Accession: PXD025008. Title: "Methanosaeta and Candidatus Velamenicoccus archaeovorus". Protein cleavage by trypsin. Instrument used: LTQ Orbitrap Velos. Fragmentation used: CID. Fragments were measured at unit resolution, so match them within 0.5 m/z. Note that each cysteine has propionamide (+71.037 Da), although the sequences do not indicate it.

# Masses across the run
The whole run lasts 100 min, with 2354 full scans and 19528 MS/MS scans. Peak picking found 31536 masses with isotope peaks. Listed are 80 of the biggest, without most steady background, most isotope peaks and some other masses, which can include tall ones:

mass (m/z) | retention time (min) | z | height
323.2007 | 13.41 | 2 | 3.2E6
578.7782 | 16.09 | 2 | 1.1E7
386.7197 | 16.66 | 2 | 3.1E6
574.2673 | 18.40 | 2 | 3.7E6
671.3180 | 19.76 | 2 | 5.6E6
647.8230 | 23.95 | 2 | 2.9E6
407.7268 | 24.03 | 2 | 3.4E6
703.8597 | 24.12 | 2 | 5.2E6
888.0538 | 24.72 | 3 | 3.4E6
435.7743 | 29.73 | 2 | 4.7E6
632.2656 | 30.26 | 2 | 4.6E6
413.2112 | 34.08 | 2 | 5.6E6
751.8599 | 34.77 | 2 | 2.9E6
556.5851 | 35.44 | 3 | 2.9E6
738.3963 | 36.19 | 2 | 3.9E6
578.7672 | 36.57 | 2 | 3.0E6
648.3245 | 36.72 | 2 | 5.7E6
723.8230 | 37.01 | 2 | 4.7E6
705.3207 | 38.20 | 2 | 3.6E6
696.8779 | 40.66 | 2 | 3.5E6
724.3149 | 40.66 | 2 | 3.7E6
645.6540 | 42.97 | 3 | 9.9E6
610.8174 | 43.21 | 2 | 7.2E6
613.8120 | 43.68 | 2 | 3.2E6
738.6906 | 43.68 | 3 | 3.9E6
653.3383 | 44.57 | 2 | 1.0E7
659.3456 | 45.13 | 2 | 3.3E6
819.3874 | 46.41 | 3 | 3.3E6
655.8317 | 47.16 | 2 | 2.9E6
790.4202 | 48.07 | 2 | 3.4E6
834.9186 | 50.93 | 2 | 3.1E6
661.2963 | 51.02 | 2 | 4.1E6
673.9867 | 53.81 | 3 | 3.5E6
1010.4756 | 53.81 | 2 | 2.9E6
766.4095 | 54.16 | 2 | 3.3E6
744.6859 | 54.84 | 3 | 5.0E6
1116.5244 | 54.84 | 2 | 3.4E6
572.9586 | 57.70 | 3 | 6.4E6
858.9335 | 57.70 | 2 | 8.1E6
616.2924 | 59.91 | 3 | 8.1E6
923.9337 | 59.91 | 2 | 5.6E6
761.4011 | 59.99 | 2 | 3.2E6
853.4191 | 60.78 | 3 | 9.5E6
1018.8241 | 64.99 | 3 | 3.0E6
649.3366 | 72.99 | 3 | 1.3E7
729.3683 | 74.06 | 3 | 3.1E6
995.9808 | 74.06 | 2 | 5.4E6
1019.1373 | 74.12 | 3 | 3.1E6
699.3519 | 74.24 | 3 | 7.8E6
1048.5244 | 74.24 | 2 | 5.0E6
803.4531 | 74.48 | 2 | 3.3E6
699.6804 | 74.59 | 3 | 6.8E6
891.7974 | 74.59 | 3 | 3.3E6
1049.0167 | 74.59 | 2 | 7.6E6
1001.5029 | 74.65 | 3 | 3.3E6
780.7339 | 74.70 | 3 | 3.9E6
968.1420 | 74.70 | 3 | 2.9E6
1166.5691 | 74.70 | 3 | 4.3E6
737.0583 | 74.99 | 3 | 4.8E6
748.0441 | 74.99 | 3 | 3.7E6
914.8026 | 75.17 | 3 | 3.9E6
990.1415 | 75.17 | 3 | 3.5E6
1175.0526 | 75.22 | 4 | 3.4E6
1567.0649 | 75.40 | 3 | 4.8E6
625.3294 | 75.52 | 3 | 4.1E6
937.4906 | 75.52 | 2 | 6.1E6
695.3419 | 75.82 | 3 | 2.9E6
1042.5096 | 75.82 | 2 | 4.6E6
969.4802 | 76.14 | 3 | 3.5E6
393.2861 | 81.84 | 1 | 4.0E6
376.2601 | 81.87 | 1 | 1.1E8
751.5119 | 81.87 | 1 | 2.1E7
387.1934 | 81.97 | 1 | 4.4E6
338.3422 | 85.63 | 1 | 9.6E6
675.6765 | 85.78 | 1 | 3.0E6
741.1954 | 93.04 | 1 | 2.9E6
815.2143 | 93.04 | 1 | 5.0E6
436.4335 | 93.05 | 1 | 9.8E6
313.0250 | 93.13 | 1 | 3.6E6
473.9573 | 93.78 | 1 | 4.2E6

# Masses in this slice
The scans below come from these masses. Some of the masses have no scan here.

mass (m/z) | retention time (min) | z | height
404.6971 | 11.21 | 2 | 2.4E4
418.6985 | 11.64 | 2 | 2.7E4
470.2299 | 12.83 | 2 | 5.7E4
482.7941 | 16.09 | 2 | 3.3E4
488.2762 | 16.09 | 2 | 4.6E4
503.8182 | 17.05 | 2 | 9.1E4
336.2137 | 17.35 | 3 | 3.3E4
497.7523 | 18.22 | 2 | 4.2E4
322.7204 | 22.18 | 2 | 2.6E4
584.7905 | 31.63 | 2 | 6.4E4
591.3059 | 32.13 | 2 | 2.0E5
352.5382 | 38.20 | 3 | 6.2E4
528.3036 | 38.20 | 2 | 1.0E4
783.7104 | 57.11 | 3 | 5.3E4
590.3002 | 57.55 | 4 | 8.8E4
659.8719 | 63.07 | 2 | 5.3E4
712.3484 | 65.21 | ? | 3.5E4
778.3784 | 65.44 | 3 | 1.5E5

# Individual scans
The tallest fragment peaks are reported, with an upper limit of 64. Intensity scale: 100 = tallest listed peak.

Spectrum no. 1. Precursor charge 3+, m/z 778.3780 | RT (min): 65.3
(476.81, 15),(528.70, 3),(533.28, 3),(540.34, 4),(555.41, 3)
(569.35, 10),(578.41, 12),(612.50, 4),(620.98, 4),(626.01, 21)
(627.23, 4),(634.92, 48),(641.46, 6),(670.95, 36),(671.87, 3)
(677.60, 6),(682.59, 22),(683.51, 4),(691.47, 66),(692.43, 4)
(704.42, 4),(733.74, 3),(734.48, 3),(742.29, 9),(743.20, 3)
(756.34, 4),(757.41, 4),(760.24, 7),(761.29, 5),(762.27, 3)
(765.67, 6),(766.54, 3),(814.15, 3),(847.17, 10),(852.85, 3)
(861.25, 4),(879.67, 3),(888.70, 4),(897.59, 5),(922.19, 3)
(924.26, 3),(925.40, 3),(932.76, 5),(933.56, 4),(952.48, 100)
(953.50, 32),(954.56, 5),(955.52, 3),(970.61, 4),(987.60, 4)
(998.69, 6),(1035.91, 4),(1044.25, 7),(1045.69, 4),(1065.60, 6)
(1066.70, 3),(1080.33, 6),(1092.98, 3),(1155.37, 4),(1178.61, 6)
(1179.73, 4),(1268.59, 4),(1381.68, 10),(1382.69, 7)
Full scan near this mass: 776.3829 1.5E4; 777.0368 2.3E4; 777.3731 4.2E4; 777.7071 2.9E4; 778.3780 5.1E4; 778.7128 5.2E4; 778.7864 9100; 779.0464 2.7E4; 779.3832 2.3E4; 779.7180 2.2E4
Proposed peptide: GGGGFHDPDDTVLIPITTAMYR [almost certain, 99%]
Interpreted peaks:
540.34 → y4
641.46 → y5
742.29 → y6
952.48 → y8
476.81 → y8^2
1065.60 → y9
1178.61 → y10
528.70 → b11^2
578.41 → b12^2
1268.59 → b13
634.92 → b13^2
1381.68 → b14
691.47 → b14^2
847.17 → b17^2
897.59 → b18^2
569.35 → b12-18^2
626.01 → b13-18^2
682.59 → b14-18^2
743.20 → y6 M+1
953.50 → y8 M+1
1066.70 → y9 M+1
1179.73 → y10 M+1
1382.69 → b14 M+1

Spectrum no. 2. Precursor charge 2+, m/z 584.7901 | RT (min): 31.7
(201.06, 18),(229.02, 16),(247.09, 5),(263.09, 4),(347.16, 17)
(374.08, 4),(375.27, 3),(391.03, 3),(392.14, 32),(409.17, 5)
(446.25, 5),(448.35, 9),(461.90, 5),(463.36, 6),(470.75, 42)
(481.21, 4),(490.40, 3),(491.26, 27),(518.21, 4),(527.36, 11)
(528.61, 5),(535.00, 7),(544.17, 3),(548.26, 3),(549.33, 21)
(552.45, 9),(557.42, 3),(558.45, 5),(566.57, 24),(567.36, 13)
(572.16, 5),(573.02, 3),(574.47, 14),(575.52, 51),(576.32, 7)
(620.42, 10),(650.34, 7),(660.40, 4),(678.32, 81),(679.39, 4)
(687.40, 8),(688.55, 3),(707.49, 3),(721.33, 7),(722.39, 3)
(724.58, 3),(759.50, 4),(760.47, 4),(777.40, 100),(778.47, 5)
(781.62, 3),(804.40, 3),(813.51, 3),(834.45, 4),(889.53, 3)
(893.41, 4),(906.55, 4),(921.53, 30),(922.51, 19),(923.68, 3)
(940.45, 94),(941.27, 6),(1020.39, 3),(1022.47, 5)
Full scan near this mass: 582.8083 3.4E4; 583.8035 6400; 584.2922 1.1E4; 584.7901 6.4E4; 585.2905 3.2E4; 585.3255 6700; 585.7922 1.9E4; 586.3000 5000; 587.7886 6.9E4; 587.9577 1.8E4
Proposed peptide: DLYVETTAEK [almost certain, 99%]
Interpreted peaks:
347.16 → y3
448.35 → y4
549.33 → y5
678.32 → y6
777.40 → y7
940.45 → y8
470.75 → y8^2
527.36 → y9^2
229.02 → b2
392.14 → b3
491.26 → b4
620.42 → b5
721.33 → b6
893.41 → b8
1022.47 → b9
660.40 → y6-18
374.08 → b3-18
804.40 → b7-18
201.06 → a2
575.52 → parent-18^2
679.39 → y6 M+1
722.39 → b6 M+1
778.47 → y7 M+1
941.27 → y8 M+1

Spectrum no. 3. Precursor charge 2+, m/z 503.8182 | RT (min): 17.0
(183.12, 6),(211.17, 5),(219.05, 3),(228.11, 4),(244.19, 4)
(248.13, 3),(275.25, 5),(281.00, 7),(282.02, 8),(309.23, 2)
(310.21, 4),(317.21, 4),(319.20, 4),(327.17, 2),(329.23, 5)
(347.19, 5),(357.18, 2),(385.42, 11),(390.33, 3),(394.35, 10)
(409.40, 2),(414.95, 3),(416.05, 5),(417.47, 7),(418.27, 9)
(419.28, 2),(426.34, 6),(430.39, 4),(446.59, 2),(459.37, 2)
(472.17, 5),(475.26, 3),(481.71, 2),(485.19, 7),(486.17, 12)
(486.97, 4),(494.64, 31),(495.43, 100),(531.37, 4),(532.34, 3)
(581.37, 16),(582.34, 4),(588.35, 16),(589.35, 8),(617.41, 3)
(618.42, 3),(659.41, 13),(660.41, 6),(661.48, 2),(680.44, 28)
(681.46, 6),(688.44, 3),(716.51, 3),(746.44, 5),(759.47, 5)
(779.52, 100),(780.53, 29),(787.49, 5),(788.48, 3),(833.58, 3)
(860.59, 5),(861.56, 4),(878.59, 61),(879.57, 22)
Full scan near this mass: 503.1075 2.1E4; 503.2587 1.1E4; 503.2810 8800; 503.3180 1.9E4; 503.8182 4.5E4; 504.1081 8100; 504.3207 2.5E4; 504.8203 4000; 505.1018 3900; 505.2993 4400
Proposed peptide: KVVVYVATK [almost certain, 99%]
Interpreted peaks:
248.13 → y2
319.20 → y3
418.27 → y4
581.37 → y5
680.44 → y6
779.52 → y7
878.59 → y8
228.11 → b2
426.34 → b4
688.44 → b6
759.47 → b7
211.17 → b2-17
309.23 → b3-18
310.21 → b3-17
409.40 → b4-17
494.64 → parent-18^2
419.28 → y4 M+1
582.34 → y5 M+1
681.46 → y6 M+1
780.53 → y7 M+1
879.57 → y8 M+1

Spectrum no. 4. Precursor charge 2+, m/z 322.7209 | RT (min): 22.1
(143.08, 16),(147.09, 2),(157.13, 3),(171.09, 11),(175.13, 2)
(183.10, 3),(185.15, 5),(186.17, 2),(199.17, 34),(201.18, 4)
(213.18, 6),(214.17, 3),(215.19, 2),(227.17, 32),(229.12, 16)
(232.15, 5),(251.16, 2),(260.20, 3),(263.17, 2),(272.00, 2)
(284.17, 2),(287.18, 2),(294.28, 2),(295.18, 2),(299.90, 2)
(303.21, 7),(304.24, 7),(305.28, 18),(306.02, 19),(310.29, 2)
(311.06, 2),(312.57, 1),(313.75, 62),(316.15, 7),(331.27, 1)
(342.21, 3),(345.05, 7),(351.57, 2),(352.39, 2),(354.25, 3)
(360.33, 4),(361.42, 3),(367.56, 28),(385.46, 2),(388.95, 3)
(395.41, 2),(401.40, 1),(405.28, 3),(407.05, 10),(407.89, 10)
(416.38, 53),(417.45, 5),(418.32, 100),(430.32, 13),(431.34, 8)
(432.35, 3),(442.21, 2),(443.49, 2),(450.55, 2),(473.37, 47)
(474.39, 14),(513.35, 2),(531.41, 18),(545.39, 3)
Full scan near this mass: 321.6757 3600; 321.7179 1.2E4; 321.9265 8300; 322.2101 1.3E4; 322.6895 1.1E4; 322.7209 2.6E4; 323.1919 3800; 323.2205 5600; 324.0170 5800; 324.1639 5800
Proposed peptide: unknown

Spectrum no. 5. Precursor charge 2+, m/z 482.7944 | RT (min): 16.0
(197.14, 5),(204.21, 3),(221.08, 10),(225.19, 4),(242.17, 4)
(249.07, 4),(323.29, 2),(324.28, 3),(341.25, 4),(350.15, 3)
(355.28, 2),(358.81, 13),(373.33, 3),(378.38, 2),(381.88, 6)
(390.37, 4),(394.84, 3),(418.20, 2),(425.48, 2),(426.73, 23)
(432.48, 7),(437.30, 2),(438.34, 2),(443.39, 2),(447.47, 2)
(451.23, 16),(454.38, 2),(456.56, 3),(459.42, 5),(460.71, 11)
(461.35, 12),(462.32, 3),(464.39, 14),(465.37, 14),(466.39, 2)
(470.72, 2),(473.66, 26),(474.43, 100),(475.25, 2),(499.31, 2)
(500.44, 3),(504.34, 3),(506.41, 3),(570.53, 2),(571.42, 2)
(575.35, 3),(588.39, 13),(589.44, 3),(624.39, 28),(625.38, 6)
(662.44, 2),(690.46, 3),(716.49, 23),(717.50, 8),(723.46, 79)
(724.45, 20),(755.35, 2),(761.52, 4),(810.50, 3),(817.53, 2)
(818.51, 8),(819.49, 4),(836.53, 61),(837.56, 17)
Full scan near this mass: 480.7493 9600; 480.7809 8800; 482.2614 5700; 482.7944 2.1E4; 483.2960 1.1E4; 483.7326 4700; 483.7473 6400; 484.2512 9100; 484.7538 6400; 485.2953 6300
Proposed peptide: KIVYASVGK [almost certain, 99%]
Interpreted peaks:
204.21 → y2
390.37 → y4
461.35 → y5
624.39 → y6
723.46 → y7
836.53 → y8
242.17 → b2
341.25 → b3
504.34 → b4
575.35 → b5
662.44 → b6
761.52 → b7
818.51 → b8
443.39 → y5-18
225.19 → b2-17
323.29 → b3-18
324.28 → b3-17
473.66 → parent-18^2
462.32 → y5 M+1
625.38 → y6 M+1
724.45 → y7 M+1
837.56 → y8 M+1

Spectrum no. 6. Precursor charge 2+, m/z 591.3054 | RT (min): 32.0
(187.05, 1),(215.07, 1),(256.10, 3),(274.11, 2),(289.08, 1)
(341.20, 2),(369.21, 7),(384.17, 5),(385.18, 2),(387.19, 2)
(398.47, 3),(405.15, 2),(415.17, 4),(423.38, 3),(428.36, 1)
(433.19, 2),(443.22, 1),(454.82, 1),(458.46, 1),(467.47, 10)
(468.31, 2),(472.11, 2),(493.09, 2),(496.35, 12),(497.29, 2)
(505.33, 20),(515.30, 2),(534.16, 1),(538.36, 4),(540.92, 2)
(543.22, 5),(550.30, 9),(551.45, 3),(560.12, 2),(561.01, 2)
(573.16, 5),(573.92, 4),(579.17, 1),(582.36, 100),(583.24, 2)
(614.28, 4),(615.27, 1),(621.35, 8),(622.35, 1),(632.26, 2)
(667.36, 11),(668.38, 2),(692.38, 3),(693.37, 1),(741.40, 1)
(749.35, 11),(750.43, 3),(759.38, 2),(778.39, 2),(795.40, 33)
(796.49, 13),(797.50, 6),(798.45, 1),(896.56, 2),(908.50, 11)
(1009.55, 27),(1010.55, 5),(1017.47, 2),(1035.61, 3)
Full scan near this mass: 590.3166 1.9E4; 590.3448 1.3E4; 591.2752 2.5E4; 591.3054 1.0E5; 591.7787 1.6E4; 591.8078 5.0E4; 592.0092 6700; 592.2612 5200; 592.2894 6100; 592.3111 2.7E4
Proposed peptide: TATIQEDYIK [almost certain, 99%]
Interpreted peaks:
423.38 → y3
538.36 → y4
667.36 → y5
795.40 → y6
908.50 → y7
1009.55 → y8
505.33 → y8^2
274.11 → b3
515.30 → b5
759.38 → b7
1035.61 → b9
496.35 → y8-18^2
256.10 → b3-18
369.21 → b4-18
1017.47 → b9-18
582.36 → parent-18^2
668.38 → y5 M+1
796.49 → y6 M+1
1010.55 → y8 M+1

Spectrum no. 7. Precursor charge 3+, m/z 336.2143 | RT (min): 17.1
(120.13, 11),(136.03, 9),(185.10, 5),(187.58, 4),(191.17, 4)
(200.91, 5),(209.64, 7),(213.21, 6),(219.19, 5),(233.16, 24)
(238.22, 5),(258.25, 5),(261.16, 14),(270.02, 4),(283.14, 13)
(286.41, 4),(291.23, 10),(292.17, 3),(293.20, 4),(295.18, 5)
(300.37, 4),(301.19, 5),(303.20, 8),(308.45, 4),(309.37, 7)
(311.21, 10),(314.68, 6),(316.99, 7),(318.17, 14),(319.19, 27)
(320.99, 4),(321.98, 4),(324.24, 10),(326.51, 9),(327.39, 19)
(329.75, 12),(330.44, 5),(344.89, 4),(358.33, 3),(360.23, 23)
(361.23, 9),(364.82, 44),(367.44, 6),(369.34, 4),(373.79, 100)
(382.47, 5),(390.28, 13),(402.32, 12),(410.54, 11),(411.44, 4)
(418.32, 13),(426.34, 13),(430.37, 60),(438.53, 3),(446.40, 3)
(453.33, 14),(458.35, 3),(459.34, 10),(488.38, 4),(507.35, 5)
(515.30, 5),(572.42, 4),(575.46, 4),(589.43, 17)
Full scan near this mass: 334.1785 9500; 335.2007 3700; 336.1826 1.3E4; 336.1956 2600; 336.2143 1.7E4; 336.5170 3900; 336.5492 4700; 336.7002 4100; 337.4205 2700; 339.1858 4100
Same neutral mass as scan 3, in a different charge state and at about the same time. Recurring here: scan 3's b4, y3 and y4.
Proposed peptide: KVVVYVATK [almost certain, 99%]
Interpreted peaks:
319.19 → y3
418.32 → y4
209.64 → y4^2
291.23 → y5^2
390.28 → y7^2
327.39 → b3
426.34 → b4
589.43 → b5
295.18 → b5^2
301.19 → y3-18
136.03 → Y immonium

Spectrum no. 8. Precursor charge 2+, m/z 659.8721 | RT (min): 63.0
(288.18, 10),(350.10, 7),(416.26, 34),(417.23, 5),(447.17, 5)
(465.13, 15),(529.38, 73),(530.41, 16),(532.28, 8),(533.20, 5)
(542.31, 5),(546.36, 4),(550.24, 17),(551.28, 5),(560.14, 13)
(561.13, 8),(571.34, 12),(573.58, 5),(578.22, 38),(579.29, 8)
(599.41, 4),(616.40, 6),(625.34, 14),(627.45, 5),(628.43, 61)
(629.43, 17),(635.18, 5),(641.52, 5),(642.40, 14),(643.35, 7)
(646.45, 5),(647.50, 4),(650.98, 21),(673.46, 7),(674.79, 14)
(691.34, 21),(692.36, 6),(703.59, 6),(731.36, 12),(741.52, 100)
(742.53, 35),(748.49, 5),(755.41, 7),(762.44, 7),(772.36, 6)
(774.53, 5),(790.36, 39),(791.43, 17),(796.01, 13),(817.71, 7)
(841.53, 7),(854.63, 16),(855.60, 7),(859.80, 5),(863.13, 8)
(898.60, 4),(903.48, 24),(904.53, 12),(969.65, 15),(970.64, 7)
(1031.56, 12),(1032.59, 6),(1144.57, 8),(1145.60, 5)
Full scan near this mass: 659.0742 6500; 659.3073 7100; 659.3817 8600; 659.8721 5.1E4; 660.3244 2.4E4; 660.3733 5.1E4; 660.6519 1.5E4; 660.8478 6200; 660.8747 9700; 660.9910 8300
Proposed peptide: YGEDILVLQIR [almost certain, 99%]
Interpreted peaks:
288.18 → y2
416.26 → y3
529.38 → y4
628.43 → y5
741.52 → y6
854.63 → y7
969.65 → y8
350.10 → b3
465.13 → b4
578.22 → b5
691.34 → b6
790.36 → b7
903.48 → b8
1031.56 → b9
1144.57 → b10
447.17 → b4-18
673.46 → b6-18
772.36 → b7-18
762.44 → a7
550.24 → a5 or y9^2
650.98 → parent-18^2
417.23 → y3 M+1
530.41 → y4 M+1
579.29 → b5 M+1
629.43 → y5 M+1
692.36 → b6 M+1
742.53 → y6 M+1
791.43 → b7 M+1
855.60 → y7 M+1
904.53 → b8 M+1
970.64 → y8 M+1
1032.59 → b9 M+1
1145.60 → b10 M+1

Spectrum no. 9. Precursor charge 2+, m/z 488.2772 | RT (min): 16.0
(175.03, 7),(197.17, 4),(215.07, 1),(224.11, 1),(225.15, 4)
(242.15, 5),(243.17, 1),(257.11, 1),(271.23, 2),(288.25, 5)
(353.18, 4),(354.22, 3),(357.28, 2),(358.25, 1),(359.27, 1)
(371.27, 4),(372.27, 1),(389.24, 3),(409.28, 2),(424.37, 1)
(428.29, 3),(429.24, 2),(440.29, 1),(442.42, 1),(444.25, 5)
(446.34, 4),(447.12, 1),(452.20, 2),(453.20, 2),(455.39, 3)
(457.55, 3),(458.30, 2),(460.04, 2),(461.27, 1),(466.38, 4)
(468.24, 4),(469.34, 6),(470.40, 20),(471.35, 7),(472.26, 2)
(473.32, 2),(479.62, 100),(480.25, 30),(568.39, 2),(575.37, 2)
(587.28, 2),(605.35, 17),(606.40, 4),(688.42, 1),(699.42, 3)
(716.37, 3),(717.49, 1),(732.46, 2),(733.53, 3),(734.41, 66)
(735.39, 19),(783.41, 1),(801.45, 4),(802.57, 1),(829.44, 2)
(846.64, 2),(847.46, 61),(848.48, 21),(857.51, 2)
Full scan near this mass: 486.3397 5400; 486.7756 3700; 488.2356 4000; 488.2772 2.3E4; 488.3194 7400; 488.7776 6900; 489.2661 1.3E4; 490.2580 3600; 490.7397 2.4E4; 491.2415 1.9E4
Proposed peptide: KLEDTTIR [almost certain, 99%]
Interpreted peaks:
175.03 → y1
288.25 → y2
389.24 → y3
605.35 → y5
734.41 → y6
847.46 → y7
242.15 → b2
587.28 → b5
801.45 → b7
271.23 → y2-17
716.37 → y6-18
225.15 → b2-17
353.18 → b3-18
468.24 → b4-18
469.34 → b4-17
479.62 → parent-18^2
480.25 → parent-17^2
606.40 → y5 M+1
717.49 → y6-18 M+1
735.39 → y6 M+1
802.57 → b7 M+1
848.48 → y7 M+1

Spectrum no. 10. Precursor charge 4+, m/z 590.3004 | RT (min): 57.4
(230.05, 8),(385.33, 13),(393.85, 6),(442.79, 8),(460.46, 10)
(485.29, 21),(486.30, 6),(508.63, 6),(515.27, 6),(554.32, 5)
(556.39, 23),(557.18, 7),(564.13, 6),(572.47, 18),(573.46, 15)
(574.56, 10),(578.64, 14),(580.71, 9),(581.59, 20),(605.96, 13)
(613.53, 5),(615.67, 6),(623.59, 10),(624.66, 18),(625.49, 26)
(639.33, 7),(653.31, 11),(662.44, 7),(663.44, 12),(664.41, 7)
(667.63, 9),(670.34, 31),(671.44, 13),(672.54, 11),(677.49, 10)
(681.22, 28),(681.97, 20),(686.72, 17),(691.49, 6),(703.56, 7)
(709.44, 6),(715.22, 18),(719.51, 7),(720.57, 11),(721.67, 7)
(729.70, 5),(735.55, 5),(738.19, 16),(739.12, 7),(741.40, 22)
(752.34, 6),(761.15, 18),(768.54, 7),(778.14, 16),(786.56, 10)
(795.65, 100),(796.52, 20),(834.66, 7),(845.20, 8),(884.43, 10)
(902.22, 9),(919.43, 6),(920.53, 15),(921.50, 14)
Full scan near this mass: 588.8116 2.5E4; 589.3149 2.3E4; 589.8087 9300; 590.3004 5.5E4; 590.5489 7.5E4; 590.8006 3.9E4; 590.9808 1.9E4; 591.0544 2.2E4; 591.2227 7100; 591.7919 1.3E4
Proposed peptide: HYFDKIDTIDILDVNAGSHGK [almost certain, 99%]
Interpreted peaks:
485.29 → y5
556.39 → y6
670.34 → y7
385.33 → y8^2
884.43 → y9
442.79 → y9^2
613.53 → y12^2
720.57 → y14^2
778.14 → y15^2
834.66 → y16^2
741.40 → y20^3
691.49 → b5
919.43 → b7
460.46 → b7^2
795.65 → b13^2
845.20 → b14^2
902.22 → b15^2
653.31 → y7-17
752.34 → y8-17
738.19 → b12^2 or b20^3
786.56 → b13-18^2 or b6-18
486.30 → y5 M+1
671.44 → y7 M+1

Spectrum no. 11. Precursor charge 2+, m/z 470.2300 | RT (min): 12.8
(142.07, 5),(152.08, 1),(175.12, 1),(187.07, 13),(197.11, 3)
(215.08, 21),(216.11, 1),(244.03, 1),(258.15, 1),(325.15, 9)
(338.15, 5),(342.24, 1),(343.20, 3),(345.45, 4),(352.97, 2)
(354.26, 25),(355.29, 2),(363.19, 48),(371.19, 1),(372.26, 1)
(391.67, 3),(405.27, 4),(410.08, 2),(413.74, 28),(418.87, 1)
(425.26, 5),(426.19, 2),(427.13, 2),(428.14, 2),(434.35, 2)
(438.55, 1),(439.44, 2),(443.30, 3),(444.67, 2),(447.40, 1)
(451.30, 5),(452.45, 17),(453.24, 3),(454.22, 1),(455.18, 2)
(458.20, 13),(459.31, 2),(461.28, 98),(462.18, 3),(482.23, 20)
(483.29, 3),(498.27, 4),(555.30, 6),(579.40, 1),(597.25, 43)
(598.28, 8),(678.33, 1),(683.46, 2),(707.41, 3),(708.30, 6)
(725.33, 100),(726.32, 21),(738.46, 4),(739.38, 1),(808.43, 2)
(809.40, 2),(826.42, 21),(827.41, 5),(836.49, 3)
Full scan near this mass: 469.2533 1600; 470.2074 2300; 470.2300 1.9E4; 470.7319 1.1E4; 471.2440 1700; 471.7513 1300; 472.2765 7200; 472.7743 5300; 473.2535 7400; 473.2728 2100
Proposed peptide: ITQDGSYR [almost certain, 99%]
Interpreted peaks:
338.15 → y2
425.26 → y3
482.23 → y4
597.25 → y5
725.33 → y6
363.19 → y6^2
826.42 → y7
413.74 → y7^2
215.08 → b2
343.20 → b3
458.20 → b4
707.41 → y6-18
708.30 → y6-17
354.26 → y6-18^2
808.43 → y7-18
197.11 → b2-18
325.15 → b3-18
498.27 → b5-17
187.07 → a2
461.28 → parent-18^2
459.31 → b4 M+1
483.29 → y4 M+1
598.28 → y5 M+1
726.32 → y6 M+1
827.41 → y7 M+1

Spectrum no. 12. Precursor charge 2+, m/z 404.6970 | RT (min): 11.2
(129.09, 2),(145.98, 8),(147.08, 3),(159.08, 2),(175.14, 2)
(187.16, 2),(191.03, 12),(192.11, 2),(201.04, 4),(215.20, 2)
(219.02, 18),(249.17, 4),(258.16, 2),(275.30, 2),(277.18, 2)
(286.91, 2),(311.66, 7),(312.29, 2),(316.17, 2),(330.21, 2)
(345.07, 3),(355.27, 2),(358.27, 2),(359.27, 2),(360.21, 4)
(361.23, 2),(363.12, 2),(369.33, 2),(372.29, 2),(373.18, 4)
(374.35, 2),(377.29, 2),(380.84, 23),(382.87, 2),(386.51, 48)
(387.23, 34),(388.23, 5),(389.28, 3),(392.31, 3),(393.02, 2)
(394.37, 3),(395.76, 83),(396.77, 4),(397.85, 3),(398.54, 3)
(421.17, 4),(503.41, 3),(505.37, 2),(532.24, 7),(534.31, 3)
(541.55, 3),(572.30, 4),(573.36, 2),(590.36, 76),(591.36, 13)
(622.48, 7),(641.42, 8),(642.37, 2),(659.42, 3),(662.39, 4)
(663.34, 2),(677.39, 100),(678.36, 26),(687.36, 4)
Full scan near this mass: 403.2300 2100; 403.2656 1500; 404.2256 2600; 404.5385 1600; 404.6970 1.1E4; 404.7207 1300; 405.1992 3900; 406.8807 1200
Proposed peptide: MSSDLQK [almost certain, 99%]
Interpreted peaks:
275.30 → y2
503.41 → y4
590.36 → y5
677.39 → y6
219.02 → b2
421.17 → b4
534.31 → b5
662.39 → b6
572.30 → y5-18
659.42 → y6-18
201.04 → b2-18
191.03 → a2
395.76 → parent-18^2
591.36 → y5 M+1
663.34 → b6 M+1
678.36 → y6 M+1

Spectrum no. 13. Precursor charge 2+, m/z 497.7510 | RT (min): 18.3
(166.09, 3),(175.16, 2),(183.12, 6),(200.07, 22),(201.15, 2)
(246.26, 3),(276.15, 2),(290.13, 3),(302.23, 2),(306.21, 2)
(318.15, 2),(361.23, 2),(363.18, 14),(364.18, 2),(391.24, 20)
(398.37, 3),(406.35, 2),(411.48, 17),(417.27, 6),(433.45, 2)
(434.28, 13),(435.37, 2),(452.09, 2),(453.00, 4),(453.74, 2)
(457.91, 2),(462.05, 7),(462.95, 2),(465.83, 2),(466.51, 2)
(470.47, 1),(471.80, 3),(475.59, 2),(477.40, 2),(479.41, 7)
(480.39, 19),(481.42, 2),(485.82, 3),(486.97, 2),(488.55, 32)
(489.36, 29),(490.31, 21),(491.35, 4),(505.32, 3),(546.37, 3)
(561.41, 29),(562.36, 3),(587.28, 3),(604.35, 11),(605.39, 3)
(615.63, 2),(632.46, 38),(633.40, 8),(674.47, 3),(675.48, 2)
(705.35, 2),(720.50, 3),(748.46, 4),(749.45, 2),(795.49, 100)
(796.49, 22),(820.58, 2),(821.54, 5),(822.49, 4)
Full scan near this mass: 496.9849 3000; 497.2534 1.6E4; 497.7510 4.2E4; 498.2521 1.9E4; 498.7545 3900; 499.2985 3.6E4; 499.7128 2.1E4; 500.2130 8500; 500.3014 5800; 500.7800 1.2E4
Proposed peptide: AQYAAVTDR [almost certain, 99%]
Interpreted peaks:
290.13 → y2
391.24 → y3
490.31 → y4
561.41 → y5
632.46 → y6
795.49 → y7
398.37 → y7^2
200.07 → b2
363.18 → b3
434.28 → b4
505.32 → b5
604.35 → b6
705.35 → b7
183.12 → b2-17
417.27 → b4-17
587.28 → b6-17
488.55 → parent-18^2
364.18 → b3 M+1
435.37 → b4 M+1
491.35 → y4 M+1
562.36 → y5 M+1
605.39 → b6 M+1
633.40 → y6 M+1
796.49 → y7 M+1

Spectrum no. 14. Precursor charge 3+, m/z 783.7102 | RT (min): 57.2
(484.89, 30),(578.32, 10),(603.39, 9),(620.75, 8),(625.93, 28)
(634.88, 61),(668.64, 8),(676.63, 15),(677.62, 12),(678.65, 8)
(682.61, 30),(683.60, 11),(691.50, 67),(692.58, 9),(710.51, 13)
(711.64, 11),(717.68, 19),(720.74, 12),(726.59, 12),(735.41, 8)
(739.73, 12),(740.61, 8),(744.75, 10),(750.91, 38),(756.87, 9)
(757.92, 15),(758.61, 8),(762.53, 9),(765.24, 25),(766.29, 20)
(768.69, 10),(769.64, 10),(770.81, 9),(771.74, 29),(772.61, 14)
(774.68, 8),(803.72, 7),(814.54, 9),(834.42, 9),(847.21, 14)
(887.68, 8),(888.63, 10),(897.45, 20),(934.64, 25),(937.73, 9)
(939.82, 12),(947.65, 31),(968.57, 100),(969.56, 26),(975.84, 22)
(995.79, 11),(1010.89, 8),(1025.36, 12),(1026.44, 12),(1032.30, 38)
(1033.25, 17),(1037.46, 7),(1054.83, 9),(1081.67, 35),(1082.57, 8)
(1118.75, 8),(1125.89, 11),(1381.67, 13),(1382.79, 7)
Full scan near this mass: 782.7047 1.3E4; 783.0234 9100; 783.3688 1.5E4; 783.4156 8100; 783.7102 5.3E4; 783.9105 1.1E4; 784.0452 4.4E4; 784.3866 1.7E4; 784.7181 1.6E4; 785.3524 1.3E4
Relative to scan 1, the neutral mass is about 16.00 Da heavier. Shared peaks include that scan's b12^2, b13^2, b14, b14^2, b17^2 and b18^2. Shifted by that mass, divided by the ion's charge: that scan's y8 to 968.57, y8^2 to 484.89, y9 to 1081.67.
Proposed peptide: GGGGFHDPDDTVLIPITTAM(+15.99)YR [highly likely, 90%]
Interpreted peaks:
968.57 → y8
484.89 → y8^2
1081.67 → y9
578.32 → b12^2
634.88 → b13^2
1381.67 → b14
691.50 → b14^2
847.21 → b17^2
897.45 → b18^2
625.93 → b13-18^2
888.63 → b18-18^2
969.56 → y8 M+1
1082.57 → y9 M+1
1382.79 → b14 M+1

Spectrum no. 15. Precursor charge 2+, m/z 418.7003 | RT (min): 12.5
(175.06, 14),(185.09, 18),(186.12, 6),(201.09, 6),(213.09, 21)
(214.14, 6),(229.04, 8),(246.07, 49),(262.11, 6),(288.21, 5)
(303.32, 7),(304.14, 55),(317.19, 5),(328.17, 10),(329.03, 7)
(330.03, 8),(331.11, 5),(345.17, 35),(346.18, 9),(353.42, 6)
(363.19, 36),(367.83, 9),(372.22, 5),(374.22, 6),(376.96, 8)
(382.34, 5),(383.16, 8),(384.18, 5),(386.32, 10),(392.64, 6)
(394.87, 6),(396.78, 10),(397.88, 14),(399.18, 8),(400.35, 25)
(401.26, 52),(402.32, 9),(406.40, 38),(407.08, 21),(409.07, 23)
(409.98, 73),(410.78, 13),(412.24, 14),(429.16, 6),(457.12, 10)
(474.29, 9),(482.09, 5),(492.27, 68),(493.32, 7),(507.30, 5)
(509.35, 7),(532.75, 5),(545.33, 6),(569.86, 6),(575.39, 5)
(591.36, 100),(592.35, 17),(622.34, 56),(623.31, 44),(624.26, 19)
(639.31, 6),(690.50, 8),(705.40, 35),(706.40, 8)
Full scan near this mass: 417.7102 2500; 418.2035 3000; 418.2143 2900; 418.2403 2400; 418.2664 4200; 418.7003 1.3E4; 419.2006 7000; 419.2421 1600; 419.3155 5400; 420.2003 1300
Proposed peptide: MNVETSR [almost certain, 99%]
Interpreted peaks:
175.06 → y1
262.11 → y2
363.19 → y3
492.27 → y4
591.36 → y5
705.40 → y6
246.07 → b2
345.17 → b3
575.39 → b5
229.04 → b2-17
328.17 → b3-17
457.12 → b4-17
317.19 → a3
474.29 → b4 or y4-18
409.98 → parent-18^2
493.32 → y4 M+1
592.35 → y5 M+1
706.40 → y6 M+1

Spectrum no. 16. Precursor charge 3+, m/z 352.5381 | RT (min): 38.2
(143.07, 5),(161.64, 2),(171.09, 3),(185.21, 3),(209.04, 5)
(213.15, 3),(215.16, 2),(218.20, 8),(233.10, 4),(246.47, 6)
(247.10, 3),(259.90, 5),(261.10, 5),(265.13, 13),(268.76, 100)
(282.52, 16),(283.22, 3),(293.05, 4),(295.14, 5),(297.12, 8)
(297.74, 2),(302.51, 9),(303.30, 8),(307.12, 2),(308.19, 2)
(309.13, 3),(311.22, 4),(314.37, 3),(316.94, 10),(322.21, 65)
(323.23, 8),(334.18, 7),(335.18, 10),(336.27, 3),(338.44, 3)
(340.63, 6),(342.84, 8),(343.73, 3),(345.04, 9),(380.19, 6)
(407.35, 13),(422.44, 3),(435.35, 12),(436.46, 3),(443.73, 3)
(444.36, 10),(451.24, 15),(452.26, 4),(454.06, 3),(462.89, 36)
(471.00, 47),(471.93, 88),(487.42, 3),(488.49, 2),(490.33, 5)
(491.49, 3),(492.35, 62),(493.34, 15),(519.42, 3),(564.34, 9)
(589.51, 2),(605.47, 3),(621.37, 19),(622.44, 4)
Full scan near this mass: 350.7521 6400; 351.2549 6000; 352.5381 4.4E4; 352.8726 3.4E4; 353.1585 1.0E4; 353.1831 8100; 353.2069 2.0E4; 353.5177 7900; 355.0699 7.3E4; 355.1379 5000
Proposed peptide: IEHALGIFR [almost certain, 99%]
Interpreted peaks:
322.21 → y2
435.35 → y3
492.35 → y4
605.47 → y5
407.35 → y7^2
471.93 → y8^2
380.19 → b3
451.24 → b4
564.34 → b5
282.52 → b5^2
621.37 → b6
462.89 → y8-18^2
215.16 → a2
436.46 → y3 M+1
452.26 → b4 M+1
493.34 → y4 M+1
622.44 → b6 M+1

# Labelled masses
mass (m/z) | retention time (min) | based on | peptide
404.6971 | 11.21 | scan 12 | MSSDLQK
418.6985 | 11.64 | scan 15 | MNVETSR
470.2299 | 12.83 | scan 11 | ITQDGSYR
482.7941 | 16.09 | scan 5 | KIVYASVGK
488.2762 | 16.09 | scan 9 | KLEDTTIR
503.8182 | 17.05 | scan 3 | KVVVYVATK
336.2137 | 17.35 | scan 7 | KVVVYVATK
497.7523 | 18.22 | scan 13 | AQYAAVTDR
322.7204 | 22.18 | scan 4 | unknown
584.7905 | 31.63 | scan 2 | DLYVETTAEK
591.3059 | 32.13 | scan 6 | TATIQEDYIK
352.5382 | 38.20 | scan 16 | IEHALGIFR
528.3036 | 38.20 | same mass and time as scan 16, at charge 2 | IEHALGIFR
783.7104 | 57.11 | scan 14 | GGGGFHDPDDTVLIPITTAM(+15.99)YR
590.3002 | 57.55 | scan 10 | HYFDKIDTIDILDVNAGSHGK
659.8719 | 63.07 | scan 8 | YGEDILVLQIR
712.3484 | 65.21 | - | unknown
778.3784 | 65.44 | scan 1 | GGGGFHDPDDTVLIPITTAMYR